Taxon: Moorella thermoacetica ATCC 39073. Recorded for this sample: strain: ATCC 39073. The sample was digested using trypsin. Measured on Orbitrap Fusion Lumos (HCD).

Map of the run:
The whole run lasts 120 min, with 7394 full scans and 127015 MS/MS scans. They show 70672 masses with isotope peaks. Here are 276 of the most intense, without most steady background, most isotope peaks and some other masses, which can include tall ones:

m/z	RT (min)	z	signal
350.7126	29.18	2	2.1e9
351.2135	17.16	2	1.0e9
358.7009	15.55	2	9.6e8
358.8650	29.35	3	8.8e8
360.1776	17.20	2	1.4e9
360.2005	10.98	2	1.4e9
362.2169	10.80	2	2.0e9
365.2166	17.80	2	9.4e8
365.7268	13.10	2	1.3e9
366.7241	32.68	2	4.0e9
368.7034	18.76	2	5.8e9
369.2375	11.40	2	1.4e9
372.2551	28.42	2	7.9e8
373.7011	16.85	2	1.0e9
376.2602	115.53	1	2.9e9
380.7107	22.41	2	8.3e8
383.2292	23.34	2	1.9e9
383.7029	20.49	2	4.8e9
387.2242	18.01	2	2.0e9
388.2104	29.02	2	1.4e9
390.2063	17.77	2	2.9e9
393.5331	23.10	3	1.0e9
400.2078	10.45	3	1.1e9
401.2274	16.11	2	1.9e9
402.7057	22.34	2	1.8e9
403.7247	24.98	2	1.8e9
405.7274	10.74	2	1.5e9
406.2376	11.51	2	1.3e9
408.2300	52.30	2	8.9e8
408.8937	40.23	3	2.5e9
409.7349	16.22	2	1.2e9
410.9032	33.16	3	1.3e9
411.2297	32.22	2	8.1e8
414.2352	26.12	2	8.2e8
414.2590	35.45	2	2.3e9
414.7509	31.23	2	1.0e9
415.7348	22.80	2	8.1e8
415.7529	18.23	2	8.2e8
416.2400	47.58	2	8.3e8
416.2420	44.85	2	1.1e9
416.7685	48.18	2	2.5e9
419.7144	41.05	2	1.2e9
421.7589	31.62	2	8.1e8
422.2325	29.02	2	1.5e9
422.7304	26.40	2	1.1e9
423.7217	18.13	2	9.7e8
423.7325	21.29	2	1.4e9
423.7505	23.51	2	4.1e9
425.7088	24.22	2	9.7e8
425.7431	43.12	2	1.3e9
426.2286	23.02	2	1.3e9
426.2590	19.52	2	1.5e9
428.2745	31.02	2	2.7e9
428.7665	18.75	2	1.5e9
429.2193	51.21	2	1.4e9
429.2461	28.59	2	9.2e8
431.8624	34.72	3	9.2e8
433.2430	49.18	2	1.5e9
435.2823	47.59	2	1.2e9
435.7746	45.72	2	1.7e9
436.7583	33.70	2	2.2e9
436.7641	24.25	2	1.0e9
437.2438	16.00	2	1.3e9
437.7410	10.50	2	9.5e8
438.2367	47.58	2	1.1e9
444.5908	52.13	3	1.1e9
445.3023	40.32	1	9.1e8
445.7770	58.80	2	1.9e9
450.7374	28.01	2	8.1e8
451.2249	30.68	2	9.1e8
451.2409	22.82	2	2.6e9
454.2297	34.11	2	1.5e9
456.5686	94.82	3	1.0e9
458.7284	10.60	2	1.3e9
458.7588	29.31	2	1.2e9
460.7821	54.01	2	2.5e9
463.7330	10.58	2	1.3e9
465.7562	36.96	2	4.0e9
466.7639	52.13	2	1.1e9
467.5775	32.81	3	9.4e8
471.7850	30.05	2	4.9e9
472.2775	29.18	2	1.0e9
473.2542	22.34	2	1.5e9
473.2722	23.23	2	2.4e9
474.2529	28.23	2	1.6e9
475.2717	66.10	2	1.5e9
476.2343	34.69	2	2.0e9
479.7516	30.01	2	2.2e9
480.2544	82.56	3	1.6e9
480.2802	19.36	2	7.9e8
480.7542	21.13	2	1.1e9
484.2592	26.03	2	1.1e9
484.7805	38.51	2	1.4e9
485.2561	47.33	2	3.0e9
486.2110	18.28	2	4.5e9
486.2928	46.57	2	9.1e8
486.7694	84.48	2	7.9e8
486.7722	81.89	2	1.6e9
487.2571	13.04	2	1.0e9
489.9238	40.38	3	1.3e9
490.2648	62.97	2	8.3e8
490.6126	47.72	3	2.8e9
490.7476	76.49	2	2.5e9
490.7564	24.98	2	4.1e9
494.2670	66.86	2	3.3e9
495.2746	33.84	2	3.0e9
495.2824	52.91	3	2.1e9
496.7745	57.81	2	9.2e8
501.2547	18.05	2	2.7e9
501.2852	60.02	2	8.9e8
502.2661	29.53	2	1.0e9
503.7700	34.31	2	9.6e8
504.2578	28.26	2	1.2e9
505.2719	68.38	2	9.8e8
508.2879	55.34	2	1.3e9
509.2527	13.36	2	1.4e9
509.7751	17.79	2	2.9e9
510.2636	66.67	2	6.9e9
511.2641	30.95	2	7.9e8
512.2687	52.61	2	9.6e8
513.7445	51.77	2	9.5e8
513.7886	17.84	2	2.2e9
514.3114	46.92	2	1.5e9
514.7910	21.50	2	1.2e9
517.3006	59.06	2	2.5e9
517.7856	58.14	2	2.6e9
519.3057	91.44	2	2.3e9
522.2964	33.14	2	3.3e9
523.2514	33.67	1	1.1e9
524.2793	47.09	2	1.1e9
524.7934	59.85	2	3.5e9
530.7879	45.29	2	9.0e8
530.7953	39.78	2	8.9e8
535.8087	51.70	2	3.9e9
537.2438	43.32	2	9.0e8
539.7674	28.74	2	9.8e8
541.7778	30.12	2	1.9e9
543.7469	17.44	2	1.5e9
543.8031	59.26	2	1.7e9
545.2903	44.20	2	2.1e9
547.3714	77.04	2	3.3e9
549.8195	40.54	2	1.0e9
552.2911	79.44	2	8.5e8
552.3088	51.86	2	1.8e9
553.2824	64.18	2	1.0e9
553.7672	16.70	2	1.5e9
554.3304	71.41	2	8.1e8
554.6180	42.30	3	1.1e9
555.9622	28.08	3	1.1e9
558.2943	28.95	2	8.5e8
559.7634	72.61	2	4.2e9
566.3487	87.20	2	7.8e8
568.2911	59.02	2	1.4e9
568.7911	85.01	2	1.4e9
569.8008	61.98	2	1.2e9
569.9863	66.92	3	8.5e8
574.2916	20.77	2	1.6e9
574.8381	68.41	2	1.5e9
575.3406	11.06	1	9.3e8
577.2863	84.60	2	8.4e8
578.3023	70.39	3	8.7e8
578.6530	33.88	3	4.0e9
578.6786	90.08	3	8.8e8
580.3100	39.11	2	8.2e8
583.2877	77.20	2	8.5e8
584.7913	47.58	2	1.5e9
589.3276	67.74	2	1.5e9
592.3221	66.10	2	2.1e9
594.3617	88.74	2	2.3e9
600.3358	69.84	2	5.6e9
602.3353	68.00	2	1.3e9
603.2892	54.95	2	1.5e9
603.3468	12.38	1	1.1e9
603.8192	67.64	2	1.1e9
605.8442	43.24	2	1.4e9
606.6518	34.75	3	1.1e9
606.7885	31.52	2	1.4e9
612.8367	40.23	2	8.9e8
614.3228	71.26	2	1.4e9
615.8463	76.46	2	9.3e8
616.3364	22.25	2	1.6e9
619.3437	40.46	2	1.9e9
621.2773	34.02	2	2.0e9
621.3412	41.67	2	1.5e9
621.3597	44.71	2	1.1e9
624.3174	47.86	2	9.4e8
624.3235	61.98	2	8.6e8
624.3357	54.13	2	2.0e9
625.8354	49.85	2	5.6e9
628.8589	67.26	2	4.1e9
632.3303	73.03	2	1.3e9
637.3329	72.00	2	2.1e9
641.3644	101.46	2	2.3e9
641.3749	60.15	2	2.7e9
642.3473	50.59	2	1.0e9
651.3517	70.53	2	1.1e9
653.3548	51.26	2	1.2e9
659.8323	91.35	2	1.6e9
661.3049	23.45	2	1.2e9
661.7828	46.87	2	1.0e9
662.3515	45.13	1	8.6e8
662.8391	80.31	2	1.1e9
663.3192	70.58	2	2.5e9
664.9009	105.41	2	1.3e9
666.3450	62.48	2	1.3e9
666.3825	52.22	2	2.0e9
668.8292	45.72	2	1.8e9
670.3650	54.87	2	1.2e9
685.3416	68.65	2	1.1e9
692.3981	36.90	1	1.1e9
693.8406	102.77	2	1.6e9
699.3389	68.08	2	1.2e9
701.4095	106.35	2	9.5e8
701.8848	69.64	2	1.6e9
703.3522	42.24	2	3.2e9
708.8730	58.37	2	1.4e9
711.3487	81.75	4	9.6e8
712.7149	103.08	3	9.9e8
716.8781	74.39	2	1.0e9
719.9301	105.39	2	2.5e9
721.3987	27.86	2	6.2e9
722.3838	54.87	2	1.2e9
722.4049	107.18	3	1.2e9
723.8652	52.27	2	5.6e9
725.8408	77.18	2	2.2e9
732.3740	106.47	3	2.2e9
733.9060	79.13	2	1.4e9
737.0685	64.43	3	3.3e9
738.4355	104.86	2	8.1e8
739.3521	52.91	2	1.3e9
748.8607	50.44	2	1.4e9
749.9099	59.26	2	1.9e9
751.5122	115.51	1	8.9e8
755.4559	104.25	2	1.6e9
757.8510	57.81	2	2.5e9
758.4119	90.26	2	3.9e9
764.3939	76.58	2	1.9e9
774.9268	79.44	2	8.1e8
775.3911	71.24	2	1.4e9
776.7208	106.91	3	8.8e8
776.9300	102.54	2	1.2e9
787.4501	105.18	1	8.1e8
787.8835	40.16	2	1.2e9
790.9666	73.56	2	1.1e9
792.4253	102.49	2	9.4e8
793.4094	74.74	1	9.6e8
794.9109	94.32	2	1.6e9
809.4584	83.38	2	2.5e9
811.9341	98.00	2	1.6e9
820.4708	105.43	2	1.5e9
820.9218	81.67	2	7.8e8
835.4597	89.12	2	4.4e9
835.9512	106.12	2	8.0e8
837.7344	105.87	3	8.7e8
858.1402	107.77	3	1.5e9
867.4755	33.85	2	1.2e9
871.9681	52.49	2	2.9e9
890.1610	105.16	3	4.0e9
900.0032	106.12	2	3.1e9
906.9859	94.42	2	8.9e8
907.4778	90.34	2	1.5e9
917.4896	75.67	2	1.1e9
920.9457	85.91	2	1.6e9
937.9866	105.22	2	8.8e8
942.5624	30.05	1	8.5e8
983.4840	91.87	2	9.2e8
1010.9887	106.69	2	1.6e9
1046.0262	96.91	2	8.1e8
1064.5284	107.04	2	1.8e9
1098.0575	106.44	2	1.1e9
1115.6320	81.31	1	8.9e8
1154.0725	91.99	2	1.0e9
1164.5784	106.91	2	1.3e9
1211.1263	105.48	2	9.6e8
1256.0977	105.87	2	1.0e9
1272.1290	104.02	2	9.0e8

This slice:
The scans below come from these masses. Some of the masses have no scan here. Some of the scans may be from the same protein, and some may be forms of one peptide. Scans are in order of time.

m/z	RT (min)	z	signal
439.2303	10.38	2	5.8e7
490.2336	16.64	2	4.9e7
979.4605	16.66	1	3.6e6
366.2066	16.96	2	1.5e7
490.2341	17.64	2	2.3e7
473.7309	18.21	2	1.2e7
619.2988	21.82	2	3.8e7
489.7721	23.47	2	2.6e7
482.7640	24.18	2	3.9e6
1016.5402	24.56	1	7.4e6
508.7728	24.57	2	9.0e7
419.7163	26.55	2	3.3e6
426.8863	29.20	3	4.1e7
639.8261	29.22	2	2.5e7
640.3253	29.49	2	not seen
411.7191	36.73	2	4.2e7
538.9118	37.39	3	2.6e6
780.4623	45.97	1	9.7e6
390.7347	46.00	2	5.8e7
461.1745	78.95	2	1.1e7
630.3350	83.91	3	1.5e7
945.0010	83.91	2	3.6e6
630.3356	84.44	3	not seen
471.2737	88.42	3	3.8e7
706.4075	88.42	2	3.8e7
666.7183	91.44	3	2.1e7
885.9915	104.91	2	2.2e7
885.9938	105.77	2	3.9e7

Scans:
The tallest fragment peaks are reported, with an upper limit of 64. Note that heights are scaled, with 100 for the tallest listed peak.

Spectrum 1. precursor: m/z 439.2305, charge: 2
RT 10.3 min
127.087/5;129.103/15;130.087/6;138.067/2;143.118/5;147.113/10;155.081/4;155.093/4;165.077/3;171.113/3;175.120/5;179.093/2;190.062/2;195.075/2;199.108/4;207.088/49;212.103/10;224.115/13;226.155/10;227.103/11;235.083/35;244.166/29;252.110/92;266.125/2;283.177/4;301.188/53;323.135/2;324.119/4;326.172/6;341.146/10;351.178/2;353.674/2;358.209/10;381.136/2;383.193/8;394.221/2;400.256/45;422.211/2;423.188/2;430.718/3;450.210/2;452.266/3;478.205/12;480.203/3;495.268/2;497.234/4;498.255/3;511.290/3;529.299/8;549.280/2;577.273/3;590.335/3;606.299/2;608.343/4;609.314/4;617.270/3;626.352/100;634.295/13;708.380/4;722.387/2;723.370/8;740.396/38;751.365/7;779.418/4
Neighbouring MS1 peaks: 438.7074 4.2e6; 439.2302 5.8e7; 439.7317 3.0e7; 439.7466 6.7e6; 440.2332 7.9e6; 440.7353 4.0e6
Peaks accounted for: y_1 147.113, y_2 244.166, y_3 301.188, y_4 400.256, y_5 529.299, y_6 626.352, y_7 740.396, b_2 252.110, b_4 478.205, b_5 577.273, b_6 634.295, y_1-18 129.103, y_1-17 130.087, y_2-18 226.155, y_3-18 283.177, y_5-18 511.290, y_6-18 608.343, y_7-18 722.387, y_7-17 723.370, b_2-17 235.083, b_6-17 617.270, a_2 224.115, a_4 450.210, a_5 549.280, a_6 606.299, p-17^2 430.718, internal GP-28 127.087, internal GP 155.081, internal PE-28 199.108, internal NP 212.103, internal PE 227.103, internal NPE-18 323.135, internal PEV 326.172, internal NPE 341.146, internal PEVG 383.193
Ranked matches:
- HNPEVGPK 0.99
From: Uncharacterized protein (Moth_0505, Q2RL54)
Likely co-fragmented peptide: VAVNHPGGK, charge 2, m/z 439.75; its peaks: b_2 171.113, y_4 358.209, y_5 495.268, y_6 609.314, y_7 708.380, y_8 779.418

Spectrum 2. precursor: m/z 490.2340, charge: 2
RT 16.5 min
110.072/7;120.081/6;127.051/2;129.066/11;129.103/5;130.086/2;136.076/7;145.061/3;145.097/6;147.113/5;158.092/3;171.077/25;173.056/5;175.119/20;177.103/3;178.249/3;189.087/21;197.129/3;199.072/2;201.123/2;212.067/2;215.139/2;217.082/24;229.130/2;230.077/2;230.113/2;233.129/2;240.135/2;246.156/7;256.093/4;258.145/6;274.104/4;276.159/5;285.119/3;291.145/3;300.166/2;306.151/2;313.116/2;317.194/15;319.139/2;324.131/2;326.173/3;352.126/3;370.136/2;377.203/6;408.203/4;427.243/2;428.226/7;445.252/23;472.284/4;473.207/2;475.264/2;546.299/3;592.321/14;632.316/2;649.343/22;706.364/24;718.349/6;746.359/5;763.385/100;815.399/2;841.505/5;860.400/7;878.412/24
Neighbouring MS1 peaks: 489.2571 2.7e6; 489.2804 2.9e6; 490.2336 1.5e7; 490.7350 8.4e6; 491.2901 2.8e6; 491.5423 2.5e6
Peaks accounted for: y_1 175.119, y_2 246.156, y_3 317.194, y_4 445.252, y_5 592.321, y_6 649.343, y_7 706.364, y_8 763.385, y_9 878.412, b_2 217.082, b_3 274.104, y_1-17 158.092, y_2-17 229.130, y_3-17 300.166, y_4-18 427.243, y_4-17 428.226, y_6-17 632.316, y_8-17 746.359, y_9-18 860.400, b_2-18 199.072, b_3-18 256.093, b_4-18 313.116, b_5-18 370.136, a_2 189.087, internal DG-28 145.061, internal DG 173.056, internal DGG 230.077, internal GGGF 319.139, F immonium 120.081
Ranked matches:
- TDGGGFQAAR 0.99
From: inorganic diphosphatase (Moth_2414, Q2RFU3)

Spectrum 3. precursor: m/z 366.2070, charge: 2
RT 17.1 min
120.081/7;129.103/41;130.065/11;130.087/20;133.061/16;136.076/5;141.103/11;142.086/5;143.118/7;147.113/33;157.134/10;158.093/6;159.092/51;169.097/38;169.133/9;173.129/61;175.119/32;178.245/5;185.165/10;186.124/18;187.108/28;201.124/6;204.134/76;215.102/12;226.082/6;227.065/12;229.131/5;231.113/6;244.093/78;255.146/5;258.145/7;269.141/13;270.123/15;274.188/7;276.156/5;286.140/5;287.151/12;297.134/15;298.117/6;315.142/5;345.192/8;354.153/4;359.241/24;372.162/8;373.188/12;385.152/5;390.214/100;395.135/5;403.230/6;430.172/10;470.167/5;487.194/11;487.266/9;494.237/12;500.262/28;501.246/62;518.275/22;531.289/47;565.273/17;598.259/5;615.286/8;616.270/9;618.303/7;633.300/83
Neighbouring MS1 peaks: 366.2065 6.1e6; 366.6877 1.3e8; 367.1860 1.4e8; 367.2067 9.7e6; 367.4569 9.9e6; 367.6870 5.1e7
Peaks accounted for: no ion series assigned
Ranked matches: unidentified

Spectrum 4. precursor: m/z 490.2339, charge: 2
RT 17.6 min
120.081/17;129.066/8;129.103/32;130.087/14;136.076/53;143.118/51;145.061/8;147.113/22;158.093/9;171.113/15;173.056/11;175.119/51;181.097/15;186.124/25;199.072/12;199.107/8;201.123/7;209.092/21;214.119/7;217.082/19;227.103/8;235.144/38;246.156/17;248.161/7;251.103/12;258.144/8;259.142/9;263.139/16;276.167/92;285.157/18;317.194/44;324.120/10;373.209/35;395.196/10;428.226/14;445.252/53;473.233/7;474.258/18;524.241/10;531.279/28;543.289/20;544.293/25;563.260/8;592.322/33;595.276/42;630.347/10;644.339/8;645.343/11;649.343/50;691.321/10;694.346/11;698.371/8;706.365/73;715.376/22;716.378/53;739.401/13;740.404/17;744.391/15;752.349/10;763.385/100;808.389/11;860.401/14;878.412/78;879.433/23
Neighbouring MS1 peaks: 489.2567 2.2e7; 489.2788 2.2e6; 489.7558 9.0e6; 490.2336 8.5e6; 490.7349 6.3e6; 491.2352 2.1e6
Same precursor as scan 2. Recurring here: scan 2's y_2, y_3, y_4, y_5, y_6, y_7, y_8 and y_9.
Peaks accounted for: y_1 175.119, y_2 246.156, y_3 317.194, y_4 445.252, y_5 592.322, y_6 649.343, y_7 706.365, y_8 763.385, y_9 878.412, b_2 217.082, y_1-17 158.093, y_4-17 428.226, y_9-18 860.401, b_2-18 199.072, F immonium 120.081
Ranked matches:
- TDGGGFQAAR 0.99
From: inorganic diphosphatase (Moth_2414, Q2RFU3)
Likely co-fragmented peptide: GLNVAEM[+15.9949]TK, charge 2, m/z 489.75; its peaks: y_1 147.113, b_2 171.113, y_2 248.161, b_3 285.157, y_3 395.196, y_4 524.241, y_5 595.276, y_6 694.346, y_7 808.389

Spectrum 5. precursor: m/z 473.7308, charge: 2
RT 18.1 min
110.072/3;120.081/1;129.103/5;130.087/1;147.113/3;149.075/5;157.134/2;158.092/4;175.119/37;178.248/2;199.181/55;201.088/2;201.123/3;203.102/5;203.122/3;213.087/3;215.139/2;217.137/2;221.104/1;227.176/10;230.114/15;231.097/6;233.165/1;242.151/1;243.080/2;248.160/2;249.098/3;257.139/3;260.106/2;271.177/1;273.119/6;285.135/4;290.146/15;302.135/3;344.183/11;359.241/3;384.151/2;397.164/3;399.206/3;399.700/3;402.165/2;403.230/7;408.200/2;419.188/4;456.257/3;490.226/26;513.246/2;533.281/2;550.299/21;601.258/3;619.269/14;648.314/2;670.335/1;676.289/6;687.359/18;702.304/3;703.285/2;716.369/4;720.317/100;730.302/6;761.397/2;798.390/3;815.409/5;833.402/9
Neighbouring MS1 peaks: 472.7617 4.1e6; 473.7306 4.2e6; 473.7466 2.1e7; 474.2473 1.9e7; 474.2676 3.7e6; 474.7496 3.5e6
Peaks accounted for: y_1 175.119, y_2 290.146, y_3 403.230, y_4 550.299, y_5 687.359, y_5^2 344.183, y_6 815.409, b_2 260.106, b_3 397.164, y_1-17 158.092, y_2-17 273.119, y_5-17 670.335, y_6-17 798.390, y_6-18^2 399.206, y_6-17^2 399.700, b_2-17 243.080, internal HFID 513.246, H immonium 110.072, F immonium 120.081
Ranked matches:
- MQHFIDR 0.99
From: Uncharacterized protein (Moth_0505, Q2RL54)
Likely co-fragmented peptide: LITEAEDR, charge 2, m/z 473.75; its peaks: b_2 227.176, y_3 419.188, y_4 490.226, y_5 619.269, y_6 720.317, y_7 833.402

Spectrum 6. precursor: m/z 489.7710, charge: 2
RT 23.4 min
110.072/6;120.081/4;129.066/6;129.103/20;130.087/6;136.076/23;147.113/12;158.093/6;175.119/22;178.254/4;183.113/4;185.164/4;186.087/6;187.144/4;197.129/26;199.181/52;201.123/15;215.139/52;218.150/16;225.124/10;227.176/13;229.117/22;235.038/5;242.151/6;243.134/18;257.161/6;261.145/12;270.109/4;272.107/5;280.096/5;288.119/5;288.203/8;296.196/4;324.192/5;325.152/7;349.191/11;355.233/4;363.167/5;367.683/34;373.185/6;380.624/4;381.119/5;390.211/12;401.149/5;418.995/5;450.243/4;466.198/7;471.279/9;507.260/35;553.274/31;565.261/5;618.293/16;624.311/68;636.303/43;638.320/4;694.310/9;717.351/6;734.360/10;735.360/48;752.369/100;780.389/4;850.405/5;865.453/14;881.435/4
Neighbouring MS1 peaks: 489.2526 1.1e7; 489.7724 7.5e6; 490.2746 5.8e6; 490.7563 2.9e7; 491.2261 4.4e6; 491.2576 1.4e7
Peaks accounted for: y_1 175.119, y_3 390.211, y_4 553.274, y_5 624.311, y_6 752.369, y_7 865.453, b_2 227.176, b_3 355.233, y_1-17 158.093, y_3-17 373.185, y_6-18 734.360, y_6-18^2 367.683, a_2 199.181, internal LQ 242.151, internal QAY 363.167, Y immonium 136.076
Ranked matches:
- LLQAYQSR 0.99
From: Uncharacterized protein (Moth_0505, Q2RL54)

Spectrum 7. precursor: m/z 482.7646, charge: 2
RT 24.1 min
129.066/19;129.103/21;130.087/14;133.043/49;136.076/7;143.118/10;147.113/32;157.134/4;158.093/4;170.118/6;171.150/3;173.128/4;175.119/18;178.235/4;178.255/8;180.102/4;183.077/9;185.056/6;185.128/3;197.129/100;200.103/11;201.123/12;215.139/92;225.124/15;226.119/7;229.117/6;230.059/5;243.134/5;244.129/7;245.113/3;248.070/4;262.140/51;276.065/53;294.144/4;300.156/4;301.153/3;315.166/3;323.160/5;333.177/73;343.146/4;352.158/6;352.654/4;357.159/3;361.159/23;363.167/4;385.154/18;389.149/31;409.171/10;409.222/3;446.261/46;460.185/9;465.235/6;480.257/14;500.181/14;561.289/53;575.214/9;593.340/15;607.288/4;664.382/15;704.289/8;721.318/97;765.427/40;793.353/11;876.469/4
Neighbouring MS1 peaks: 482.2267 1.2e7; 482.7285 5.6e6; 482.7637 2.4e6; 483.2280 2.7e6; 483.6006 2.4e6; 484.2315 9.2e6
Peaks accounted for: y_1 175.119, y_3 409.222, y_4 480.257, y_5 593.340, y_6 664.382, y_7 765.427, b_2 200.103, b_3 301.153, y_1-17 158.093, y_8-17 876.469, b_2-17 183.077, Y immonium 136.076
Ranked matches:
- AQTALAYAR 0.90
From: Uncharacterized protein (Moth_0505, Q2RL54)

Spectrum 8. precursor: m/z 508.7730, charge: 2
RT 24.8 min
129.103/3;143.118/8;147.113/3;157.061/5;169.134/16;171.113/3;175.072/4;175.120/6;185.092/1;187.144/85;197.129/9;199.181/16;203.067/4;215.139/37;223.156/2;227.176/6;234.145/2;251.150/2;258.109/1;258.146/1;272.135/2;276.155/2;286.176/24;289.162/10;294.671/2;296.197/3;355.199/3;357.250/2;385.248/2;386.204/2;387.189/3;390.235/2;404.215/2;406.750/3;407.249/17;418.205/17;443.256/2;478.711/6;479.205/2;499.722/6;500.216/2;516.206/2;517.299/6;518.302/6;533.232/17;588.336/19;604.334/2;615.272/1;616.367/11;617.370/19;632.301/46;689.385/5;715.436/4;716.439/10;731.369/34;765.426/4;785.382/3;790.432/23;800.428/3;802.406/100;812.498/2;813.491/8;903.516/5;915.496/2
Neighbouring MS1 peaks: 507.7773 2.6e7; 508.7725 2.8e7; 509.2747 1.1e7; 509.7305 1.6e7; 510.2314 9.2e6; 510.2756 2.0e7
Peaks accounted for: y_1 175.120, y_2 289.162, y_3 418.205, y_4 533.232, y_5 632.301, y_6 731.369, y_7 802.406, y_8 915.496, b_2 215.139, b_3 286.176, b_4 385.248, y_2-17 272.135, y_4-17 516.206, y_5-17 615.272, y_7-17 785.382, b_2-18 197.129, a_2 187.144, a_4 357.250, internal AV-28 143.118, internal AV 171.113
Ranked matches:
- TLAVVDENR 0.99
From: inorganic diphosphatase (Moth_2414, Q2RFU3)
Likely co-fragmented peptide: ILTTPTGVSK, charge 2, m/z 508.80; its peaks: y_1 147.113, b_2 227.176, y_2 234.145, y_4 390.235, y_6 588.336, y_7 689.385, y_8 790.432, y_9 903.516

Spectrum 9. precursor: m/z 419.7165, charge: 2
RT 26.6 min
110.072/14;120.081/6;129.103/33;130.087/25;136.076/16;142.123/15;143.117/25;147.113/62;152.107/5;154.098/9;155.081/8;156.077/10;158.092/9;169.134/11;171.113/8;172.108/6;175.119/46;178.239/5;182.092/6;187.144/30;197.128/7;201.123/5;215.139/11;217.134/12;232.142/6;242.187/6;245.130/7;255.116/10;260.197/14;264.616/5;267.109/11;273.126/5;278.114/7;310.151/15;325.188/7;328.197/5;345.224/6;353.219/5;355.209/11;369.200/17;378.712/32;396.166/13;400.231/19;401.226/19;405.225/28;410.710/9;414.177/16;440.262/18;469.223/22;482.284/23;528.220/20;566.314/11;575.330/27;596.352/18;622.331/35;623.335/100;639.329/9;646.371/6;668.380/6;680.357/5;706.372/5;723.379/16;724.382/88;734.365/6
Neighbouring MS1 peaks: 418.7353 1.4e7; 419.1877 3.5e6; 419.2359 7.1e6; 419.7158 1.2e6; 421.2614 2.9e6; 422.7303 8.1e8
Peaks accounted for: y_1 175.119, y_3 469.223, y_5 639.329, y_1-17 158.092, y_3-64 405.225, y_5-64 575.330, y_6-64 646.371, b_2-18 182.092, a_2 172.108, p-18^2 410.710, F immonium 120.081
Ranked matches:
- QAGIFM[+15.9949]R 0.90
From: inorganic diphosphatase (Moth_2414, Q2RFU3)

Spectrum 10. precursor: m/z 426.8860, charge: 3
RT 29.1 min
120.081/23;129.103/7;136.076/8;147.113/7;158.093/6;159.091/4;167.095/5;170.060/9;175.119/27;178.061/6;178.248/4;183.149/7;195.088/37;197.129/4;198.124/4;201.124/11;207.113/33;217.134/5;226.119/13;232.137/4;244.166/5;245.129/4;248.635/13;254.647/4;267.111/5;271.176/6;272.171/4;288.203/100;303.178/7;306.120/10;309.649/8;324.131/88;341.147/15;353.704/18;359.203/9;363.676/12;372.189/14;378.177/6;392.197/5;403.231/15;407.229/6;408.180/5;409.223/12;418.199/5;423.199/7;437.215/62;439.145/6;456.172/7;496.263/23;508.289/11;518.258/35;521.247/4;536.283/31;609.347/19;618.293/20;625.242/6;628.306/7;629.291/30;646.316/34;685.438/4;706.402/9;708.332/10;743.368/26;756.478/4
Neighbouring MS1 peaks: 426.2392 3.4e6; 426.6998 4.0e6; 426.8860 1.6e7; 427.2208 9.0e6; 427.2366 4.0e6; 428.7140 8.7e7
Peaks accounted for: y_1 175.119, y_2 288.203, y_3 403.231, y_4 518.258, y_5 646.316, y_6 743.368, y_6^2 372.189, b_2 195.088, b_3 324.131, b_4 437.215, b_5 536.283, y_1-17 158.093, y_2-17 271.176, y_5-18 628.306, y_5-17 629.291, y_6-17^2 363.676, b_3-18 306.120, a_2 167.095, a_4 409.223, a_5 508.289, internal VP 197.129, internal PQ-28 198.124, internal PQ 226.119, internal HE 267.111, internal PQD 341.147, internal PQDD 456.172
Ranked matches:
- GHELVPQDDLR 0.99
From: Uncharacterized protein (Moth_0505, Q2RL54)

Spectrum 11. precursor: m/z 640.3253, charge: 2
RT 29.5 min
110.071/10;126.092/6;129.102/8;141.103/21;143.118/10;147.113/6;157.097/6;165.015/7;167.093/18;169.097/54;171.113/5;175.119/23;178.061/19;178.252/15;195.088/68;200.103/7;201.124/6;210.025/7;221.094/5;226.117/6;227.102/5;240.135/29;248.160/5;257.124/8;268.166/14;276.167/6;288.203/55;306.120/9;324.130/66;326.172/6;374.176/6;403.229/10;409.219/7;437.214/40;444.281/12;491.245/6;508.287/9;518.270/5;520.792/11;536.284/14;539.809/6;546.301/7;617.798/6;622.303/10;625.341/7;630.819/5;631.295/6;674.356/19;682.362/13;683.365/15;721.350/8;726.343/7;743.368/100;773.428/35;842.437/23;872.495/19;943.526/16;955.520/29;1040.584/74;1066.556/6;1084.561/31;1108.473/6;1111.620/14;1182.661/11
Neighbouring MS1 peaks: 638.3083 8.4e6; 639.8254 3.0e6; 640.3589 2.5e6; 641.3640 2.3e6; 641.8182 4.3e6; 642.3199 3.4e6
Peaks accounted for: y_1 175.119, y_2 288.203, y_3 403.229, y_6 743.368, y_7 842.437, y_8 955.520, y_9 1084.561, b_2 195.088, b_3 324.130, b_4 437.214, b_5 536.284, y_6-17 726.343, y_9-18 1066.556, b_3-18 306.120, b_5-18 518.270, a_2 167.093, a_4 409.219, a_5 508.287, p-18^2 630.819, internal PQ 226.117, H immonium 110.071
Ranked matches:
- GHELVPQDDLR as its M+1 isotope 0.99
From: Uncharacterized protein (Moth_0505, Q2RL54)

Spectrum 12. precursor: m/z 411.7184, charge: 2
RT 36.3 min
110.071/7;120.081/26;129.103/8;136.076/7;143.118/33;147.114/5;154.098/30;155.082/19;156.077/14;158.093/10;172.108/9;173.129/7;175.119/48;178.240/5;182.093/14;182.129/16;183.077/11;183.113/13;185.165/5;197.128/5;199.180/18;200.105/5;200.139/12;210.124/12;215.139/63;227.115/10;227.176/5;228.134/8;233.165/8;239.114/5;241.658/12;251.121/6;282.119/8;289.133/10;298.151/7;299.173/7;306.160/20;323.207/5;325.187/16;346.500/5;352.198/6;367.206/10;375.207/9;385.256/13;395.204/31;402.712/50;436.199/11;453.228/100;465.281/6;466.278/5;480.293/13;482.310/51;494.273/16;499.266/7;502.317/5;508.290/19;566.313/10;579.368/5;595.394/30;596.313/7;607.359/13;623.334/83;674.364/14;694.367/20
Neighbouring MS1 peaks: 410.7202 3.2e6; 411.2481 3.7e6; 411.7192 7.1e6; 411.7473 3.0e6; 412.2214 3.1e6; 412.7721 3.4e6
Relative to scan 9, this peptide measures about 16.00 Da lighter. Shared peaks include scan 9's y_1. Shifted by that mass: that scan's y_3 to 453.228, y_5 to 623.334.
Peaks accounted for: y_1 175.119, y_2 306.160, y_3 453.228, y_4 566.313, y_5 623.334, y_6 694.367, b_2 200.105, y_1-17 158.093, y_2-17 289.133, y_3-17 436.199, b_2-18 182.093, b_2-17 183.077, b_3-18 239.114, b_4-18 352.198, b_5-18 499.266, a_2 172.108, p-18^2 402.712, F immonium 120.081
Ranked matches:
- QAGIFMR 0.99
From: inorganic diphosphatase (Moth_2414, Q2RFU3)

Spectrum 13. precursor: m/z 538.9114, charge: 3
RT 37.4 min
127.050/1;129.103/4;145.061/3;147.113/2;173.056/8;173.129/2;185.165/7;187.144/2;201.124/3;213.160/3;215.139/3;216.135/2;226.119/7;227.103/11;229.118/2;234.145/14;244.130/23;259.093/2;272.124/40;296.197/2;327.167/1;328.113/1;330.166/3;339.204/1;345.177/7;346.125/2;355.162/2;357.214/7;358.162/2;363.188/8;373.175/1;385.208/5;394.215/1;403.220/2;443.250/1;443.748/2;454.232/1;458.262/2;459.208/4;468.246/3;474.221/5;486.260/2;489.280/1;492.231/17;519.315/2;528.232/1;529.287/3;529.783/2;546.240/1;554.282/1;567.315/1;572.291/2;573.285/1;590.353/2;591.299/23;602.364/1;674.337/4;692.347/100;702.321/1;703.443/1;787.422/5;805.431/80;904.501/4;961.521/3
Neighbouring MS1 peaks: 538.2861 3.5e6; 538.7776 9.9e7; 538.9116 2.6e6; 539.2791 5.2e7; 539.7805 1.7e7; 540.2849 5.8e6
Peaks accounted for: y_4 489.280, y_5 602.364
Ranked matches:
- DNHEEEC[+57.0215]VINVTR 0.50
- another sequence or form 0.50
From: Uncharacterized protein (Moth_0505, Q2RL54), if the peptide is right

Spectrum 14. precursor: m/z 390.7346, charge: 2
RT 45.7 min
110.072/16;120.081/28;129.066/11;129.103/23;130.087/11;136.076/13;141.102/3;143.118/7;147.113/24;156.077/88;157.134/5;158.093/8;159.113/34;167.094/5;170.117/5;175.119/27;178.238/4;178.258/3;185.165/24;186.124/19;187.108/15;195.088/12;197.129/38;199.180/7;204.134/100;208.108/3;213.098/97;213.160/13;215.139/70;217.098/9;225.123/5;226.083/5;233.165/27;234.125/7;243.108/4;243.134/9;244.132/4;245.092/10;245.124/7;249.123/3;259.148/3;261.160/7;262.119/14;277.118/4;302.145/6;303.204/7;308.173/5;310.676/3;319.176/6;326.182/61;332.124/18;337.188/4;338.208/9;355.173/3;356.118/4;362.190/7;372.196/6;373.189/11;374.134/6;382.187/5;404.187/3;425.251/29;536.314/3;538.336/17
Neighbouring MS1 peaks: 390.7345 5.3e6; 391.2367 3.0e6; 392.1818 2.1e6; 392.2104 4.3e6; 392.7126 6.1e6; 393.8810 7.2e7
Peaks accounted for: y_1 156.077, y_2 213.098, y_3 326.182, y_4 425.251, y_5 538.336, b_2 243.134, y_2-18 195.088, y_3-18 308.173, b_2-18 225.123, b_3-18 338.208, a_2 215.139, H immonium 110.072
Ranked matches:
- EILVIGH 0.98
From: inorganic diphosphatase (Moth_2414, Q2RFU3)

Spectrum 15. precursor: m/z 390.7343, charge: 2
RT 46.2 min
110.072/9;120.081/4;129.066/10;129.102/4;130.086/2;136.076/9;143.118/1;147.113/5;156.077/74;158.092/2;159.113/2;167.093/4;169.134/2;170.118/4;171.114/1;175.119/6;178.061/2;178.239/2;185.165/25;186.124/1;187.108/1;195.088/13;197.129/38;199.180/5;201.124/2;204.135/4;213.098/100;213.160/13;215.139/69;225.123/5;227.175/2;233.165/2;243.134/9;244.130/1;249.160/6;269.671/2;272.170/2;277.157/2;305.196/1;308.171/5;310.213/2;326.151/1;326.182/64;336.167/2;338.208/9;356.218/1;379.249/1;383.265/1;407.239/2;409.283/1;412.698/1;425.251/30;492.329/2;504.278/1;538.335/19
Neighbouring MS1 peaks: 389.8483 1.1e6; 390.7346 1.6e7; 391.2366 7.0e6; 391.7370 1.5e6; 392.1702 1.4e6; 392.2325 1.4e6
Same precursor as scan 14. Recurring here: that scan's b_2, y_1, y_2, y_3, y_4 and y_5.
Peaks accounted for: y_1 156.077, y_2 213.098, y_3 326.182, y_4 425.251, y_5 538.335, y_5^2 269.671, b_2 243.134, b_3 356.218, y_2-18 195.088, y_3-18 308.171, y_4-18 407.239, b_2-18 225.123, b_3-18 338.208, a_2 215.139, internal IG-28 143.118, internal IG 171.114, internal LV-28 185.165, internal IL-28 199.180, internal LV 213.160, internal IL 227.175, internal LVIG 383.265, H immonium 110.072
Ranked matches:
- EILVIGH 0.98
From: inorganic diphosphatase (Moth_2414, Q2RFU3)

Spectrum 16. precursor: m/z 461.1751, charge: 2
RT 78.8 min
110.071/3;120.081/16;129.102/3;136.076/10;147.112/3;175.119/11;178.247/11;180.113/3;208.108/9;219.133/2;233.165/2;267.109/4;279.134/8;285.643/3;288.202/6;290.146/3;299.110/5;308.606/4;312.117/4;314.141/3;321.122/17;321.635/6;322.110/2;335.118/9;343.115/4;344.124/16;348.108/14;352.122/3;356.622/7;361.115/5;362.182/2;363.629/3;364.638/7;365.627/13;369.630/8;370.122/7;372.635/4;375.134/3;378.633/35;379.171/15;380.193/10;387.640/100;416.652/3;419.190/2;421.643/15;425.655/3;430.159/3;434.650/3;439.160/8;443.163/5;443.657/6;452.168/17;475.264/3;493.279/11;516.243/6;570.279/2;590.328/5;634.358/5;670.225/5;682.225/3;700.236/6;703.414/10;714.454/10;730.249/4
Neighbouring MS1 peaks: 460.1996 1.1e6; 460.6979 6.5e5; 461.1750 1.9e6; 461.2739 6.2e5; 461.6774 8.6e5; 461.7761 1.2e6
Peaks accounted for: no ion series assigned
Ranked matches: no confident match

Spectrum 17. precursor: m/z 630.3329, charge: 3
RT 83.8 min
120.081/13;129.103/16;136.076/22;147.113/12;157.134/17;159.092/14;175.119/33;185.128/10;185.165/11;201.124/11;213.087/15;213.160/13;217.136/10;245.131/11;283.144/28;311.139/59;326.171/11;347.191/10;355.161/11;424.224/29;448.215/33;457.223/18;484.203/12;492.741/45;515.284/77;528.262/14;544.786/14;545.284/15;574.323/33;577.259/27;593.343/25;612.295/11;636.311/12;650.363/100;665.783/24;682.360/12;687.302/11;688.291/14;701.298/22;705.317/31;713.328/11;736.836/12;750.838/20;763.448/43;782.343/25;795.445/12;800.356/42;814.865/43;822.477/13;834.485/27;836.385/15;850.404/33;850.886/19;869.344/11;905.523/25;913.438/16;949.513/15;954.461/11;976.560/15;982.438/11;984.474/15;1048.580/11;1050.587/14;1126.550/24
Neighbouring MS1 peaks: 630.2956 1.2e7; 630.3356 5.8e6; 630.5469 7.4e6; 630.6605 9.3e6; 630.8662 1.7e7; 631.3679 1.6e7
Peaks accounted for: y_1 175.119, y_5 593.343, y_6 650.363, y_7 763.448, y_8 834.485, y_9 905.523, y_10 976.560, b_6 713.328, b_7 800.356, b_8 913.438, b_8^2 457.223, b_9 984.474, b_9^2 492.741, b_10^2 528.262, b_11 1126.550, b_7-18 782.343, b_8-18^2 448.215, Y immonium 136.076
Ranked matches:
- QRPDTDSIAAAIGYAALR 0.99
From: inorganic diphosphatase (Moth_2414, Q2RFU3)

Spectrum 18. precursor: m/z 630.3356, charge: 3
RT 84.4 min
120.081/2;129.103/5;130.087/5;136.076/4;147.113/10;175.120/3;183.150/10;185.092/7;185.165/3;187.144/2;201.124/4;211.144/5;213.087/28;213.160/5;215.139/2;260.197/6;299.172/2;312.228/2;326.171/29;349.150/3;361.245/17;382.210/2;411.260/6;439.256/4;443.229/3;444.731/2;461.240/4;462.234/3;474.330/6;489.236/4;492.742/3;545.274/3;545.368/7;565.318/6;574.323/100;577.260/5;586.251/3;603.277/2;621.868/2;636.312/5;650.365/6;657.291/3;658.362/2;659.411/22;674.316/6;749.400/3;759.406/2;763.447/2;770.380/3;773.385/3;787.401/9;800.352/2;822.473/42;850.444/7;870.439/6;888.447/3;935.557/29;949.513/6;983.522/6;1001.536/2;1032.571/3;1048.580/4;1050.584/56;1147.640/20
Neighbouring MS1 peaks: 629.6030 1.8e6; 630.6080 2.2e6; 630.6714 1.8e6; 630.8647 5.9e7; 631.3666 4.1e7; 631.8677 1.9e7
Peaks accounted for: y_1 175.120, y_6 650.365, y_7 763.447, b_7 800.352, b_9^2 492.742, Y immonium 136.076
Ranked matches:
- QRPDTDSIAAAIGYAALR 0.35
- IVYDGARPVSIAAQPGM[+15.9949]K 0.25
- another sequence or form 0.40
Different peptides fit this precursor.
From: inorganic diphosphatase (Moth_2414, Q2RFU3), if the peptide is right

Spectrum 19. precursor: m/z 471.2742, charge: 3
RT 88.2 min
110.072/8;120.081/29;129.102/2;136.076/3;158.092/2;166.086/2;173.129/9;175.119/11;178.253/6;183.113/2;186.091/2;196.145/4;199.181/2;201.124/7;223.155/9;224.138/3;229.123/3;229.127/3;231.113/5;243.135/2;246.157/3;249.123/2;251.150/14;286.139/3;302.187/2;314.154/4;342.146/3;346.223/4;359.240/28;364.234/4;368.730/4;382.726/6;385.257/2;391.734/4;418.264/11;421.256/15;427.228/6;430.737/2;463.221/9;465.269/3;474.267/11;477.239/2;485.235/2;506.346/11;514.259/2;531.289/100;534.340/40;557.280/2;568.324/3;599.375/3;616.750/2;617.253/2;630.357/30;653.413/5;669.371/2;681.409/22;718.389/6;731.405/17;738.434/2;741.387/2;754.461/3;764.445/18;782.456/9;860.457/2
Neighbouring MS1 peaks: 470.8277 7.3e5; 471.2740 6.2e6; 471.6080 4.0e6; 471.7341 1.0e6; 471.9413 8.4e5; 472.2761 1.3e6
Peaks accounted for: y_1 175.119, y_2 246.157, y_3 359.240, y_4 474.267, y_5 531.289, y_6 630.357, y_7 731.405, b_2 251.150, b_3 364.234, b_4 421.256, b_5 534.340, b_6 681.409, b_7 782.456, b_7^2 391.734, y_1-17 158.092, y_2-17 229.127, y_4-17^2 229.123, y_5-17 514.259, y_8-18 860.457, y_8-18^2 430.737, b_3-18 346.223, b_7-18 764.445, b_7-18^2 382.726, a_2 223.155, a_5 506.346, a_6 653.413, a_7 754.461, p-18^3 465.269, internal TV-28 173.129, internal TV-18 183.113, internal TV 201.124, internal FT-18 231.113, internal FT 249.123, internal GDL 286.139, H immonium 110.072, F immonium 120.081
Ranked matches:
- HLLGLFTVGDLAR 0.99
From: inorganic diphosphatase (Moth_2414, Q2RFU3)

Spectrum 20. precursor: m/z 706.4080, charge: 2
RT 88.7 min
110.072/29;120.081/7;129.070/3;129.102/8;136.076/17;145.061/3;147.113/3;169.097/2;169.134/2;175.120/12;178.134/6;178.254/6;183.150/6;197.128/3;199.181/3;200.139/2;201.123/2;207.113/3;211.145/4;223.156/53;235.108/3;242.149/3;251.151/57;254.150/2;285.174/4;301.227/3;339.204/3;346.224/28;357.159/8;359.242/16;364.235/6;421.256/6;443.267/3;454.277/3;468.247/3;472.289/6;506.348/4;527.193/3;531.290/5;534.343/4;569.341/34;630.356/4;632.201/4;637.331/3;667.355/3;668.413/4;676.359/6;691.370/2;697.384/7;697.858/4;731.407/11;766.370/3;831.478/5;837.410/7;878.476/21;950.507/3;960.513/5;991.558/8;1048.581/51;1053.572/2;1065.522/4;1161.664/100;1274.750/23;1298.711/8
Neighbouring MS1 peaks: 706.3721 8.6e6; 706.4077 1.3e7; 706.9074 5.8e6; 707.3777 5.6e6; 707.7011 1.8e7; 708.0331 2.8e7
Same neutral mass as scan 19, in a different charge state and at about the same time. Recurring here: that scan's b_3, b_4, b_5, y_1, y_3, y_5, y_6 and y_7.
Peaks accounted for: y_1 175.120, y_3 359.242, y_5 531.290, y_6 630.356, y_7 731.407, y_8 878.476, y_9 991.558, y_10 1048.581, y_11 1161.664, y_12 1274.750, b_2 251.151, b_3 364.235, b_4 421.256, b_5 534.343, b_10 1053.572, b_3-18 346.224, a_2 223.156, a_5 506.348, internal TV 201.123, H immonium 110.072, F immonium 120.081
Ranked matches:
- HLLGLFTVGDLAR 0.99
From: inorganic diphosphatase (Moth_2414, Q2RFU3)
Likely co-fragmented peptide: YALDIAEGYLER, charge 2, m/z 706.86; its peaks: b_2 235.108, y_5 637.331, y_6 766.370, y_7 837.410, y_9 1065.522

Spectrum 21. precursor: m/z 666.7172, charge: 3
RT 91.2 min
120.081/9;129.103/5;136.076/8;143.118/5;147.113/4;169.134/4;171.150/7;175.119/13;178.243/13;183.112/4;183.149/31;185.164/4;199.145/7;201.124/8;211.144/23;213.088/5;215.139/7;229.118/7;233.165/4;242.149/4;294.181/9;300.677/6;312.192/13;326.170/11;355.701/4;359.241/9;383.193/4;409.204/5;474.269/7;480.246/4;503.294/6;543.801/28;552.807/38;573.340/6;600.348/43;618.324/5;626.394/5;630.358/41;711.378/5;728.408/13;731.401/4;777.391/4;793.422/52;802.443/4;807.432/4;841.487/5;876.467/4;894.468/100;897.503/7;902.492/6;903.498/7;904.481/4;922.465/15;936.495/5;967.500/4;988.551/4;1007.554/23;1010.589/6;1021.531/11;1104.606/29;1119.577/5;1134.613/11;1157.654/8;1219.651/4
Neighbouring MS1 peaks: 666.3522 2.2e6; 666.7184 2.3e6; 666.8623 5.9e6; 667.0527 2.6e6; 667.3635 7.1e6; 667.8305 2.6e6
Peaks accounted for: y_1 175.119, y_5 503.294, y_6 600.348, y_6^2 300.677, y_7 728.408, y_8 841.487, y_9 988.551, b_9 897.503, b_10 1010.589, b_11 1157.654, y_7-17 711.378, y_7-18^2 355.701, b_2-17 211.144, b_3-17 326.170, F immonium 120.081
Ranked matches:
- VKDVLDGGLLFIQPGATVR 0.90
From: inorganic diphosphatase (Moth_2414, Q2RFU3)
Likely co-fragmented peptide: IDPLTYGVDALR, charge 2, m/z 666.86; its peaks: b_2 229.118, y_3 359.241, y_4 474.269, y_6 630.358, y_7 793.422, y_8 894.468, y_9 1007.554, y_10 1104.606

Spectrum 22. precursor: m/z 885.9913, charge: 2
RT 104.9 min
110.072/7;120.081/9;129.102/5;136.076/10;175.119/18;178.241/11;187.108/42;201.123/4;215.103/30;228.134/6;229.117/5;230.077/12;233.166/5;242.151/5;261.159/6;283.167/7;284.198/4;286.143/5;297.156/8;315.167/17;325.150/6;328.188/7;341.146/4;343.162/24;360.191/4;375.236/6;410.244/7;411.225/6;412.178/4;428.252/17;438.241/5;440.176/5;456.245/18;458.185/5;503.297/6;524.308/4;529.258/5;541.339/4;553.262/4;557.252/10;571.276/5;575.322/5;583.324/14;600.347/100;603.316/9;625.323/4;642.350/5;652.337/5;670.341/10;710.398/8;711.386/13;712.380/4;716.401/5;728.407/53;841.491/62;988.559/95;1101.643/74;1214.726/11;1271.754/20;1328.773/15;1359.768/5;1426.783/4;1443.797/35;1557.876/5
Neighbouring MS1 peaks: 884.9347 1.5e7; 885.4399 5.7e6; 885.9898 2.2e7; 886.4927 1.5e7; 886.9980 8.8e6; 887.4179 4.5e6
Relative to scan 21, this peptide measures about 227.16 Da lighter. Shared peaks include scan 21's y_1, y_5, y_6, y_7, y_8 and y_9. Shifted by that mass: that scan's b_9 to 670.341 (b_7 here).
Peaks accounted for: y_1 175.119, y_3 375.236, y_5 503.297, y_6 600.347, y_7 728.407, y_8 841.491, y_9 988.559, y_10 1101.643, y_11 1214.726, y_12 1271.754, y_13 1328.773, y_14 1443.797, b_2 215.103, b_3 328.188, b_6 557.252, b_7 670.341, y_6-17 583.324, y_7-18 710.398, y_7-17 711.386, y_14-17 1426.783, b_7-18 652.337, a_2 187.108, a_7 642.350, internal TV 201.123, internal GGL 228.134, internal LD 229.117, internal DGG 230.077, internal LF-28 233.166, internal IQ 242.151, internal LF 261.159, internal GLL 284.198, internal LDG 286.143, internal LDGG 343.162, F immonium 120.081
Ranked matches:
- DVLDGGLLFIQPGATVR 0.99
From: inorganic diphosphatase (Moth_2414, Q2RFU3)

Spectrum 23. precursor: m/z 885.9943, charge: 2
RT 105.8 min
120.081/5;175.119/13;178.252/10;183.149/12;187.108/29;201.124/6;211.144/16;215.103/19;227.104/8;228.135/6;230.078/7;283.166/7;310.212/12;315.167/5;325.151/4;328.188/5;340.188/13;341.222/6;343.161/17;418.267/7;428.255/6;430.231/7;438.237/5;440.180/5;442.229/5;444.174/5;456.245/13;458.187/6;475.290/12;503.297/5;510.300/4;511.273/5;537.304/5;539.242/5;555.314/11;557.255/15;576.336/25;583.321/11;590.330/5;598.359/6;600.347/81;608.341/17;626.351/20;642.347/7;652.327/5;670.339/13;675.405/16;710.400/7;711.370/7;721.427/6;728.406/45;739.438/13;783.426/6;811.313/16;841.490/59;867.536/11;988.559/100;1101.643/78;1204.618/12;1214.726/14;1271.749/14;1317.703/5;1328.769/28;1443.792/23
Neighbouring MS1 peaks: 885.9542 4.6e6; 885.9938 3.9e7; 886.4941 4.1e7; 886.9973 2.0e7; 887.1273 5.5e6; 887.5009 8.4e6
The same precursor as scan 22. Recurring here: that scan's y_7, y_8, y_9, y_10, y_11, y_12, y_13 and y_14.
Peaks accounted for: y_1 175.119, y_5 503.297, y_6 600.347, y_7 728.406, y_8 841.490, y_9 988.559, y_10 1101.643, y_11 1214.726, y_12 1271.749, y_13 1328.769, y_14 1443.792, b_2 215.103, b_3 328.188, b_6 557.255, b_7 670.339, b_8 783.426, y_6-17 583.321, y_7-18 710.400, b_6-18 539.242, b_7-18 652.327, a_2 187.108, a_7 642.347, internal TV 201.124, internal GGL 228.135, internal DGG 230.078, internal LDGG 343.161, F immonium 120.081
Ranked matches:
- DVLDGGLLFIQPGATVR 0.99
From: inorganic diphosphatase (Moth_2414, Q2RFU3)

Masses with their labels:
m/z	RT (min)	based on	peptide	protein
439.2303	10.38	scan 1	HNPEVGPK	Uncharacterized protein (Q2RL54)
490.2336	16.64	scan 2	TDGGGFQAAR	inorganic diphosphatase (Q2RFU3)
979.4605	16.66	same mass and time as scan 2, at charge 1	TDGGGFQAAR	inorganic diphosphatase (Q2RFU3)
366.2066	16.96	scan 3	unknown	-
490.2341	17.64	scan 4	TDGGGFQAAR	inorganic diphosphatase (Q2RFU3)
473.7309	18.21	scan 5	MQHFIDR	Uncharacterized protein (Q2RL54)
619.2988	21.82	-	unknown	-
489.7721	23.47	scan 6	LLQAYQSR	Uncharacterized protein (Q2RL54)
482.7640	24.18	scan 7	AQTALAYAR	Uncharacterized protein (Q2RL54)
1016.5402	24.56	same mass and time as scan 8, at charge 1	TLAVVDENR	inorganic diphosphatase (Q2RFU3)
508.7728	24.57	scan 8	TLAVVDENR	inorganic diphosphatase (Q2RFU3)
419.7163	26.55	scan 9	QAGIFM[+15.9949]R	inorganic diphosphatase (Q2RFU3)
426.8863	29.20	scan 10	GHELVPQDDLR	Uncharacterized protein (Q2RL54)
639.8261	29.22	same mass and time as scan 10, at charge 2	GHELVPQDDLR	Uncharacterized protein (Q2RL54)
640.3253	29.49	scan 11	GHELVPQDDLR as its M+1 isotope	Uncharacterized protein (Q2RL54)
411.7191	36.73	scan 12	QAGIFMR	inorganic diphosphatase (Q2RFU3)
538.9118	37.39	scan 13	DNHEEEC[+57.0215]VINVTR (uncertain)	Uncharacterized protein (Q2RL54), if the peptide is right
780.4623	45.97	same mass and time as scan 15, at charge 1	EILVIGH	inorganic diphosphatase (Q2RFU3)
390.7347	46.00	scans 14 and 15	EILVIGH	inorganic diphosphatase (Q2RFU3)
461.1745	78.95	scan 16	unknown	-
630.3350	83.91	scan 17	QRPDTDSIAAAIGYAALR	inorganic diphosphatase (Q2RFU3)
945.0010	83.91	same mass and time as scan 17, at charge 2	QRPDTDSIAAAIGYAALR	inorganic diphosphatase (Q2RFU3)
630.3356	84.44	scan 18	QRPDTDSIAAAIGYAALR (only a guess)	inorganic diphosphatase (Q2RFU3), if the peptide is right
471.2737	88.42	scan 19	HLLGLFTVGDLAR	inorganic diphosphatase (Q2RFU3)
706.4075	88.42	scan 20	HLLGLFTVGDLAR	inorganic diphosphatase (Q2RFU3)
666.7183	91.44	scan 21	VKDVLDGGLLFIQPGATVR	inorganic diphosphatase (Q2RFU3)
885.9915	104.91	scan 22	DVLDGGLLFIQPGATVR	inorganic diphosphatase (Q2RFU3)
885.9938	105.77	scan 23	DVLDGGLLFIQPGATVR	inorganic diphosphatase (Q2RFU3)

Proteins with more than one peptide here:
- Scans 1, 5, 6, 7, 10 and 11: 5 peptides of Uncharacterized protein (Moth_0505, Q2RL54). These scans cover residues 11-17, 38-46, 56-66 and 129-144 of its 147 residues. Scan 13 may belong here too.
- Scans 2, 4, 8, 9, 12, 14, 15, 17, 19, 20, 21, 22 and 23: 8 peptides of inorganic diphosphatase (Moth_2414, Q2RFU3). These scans cover residues 4-28, 31-40, 70-95 and 101-122 of its 436 residues. Scan 18 may belong here too.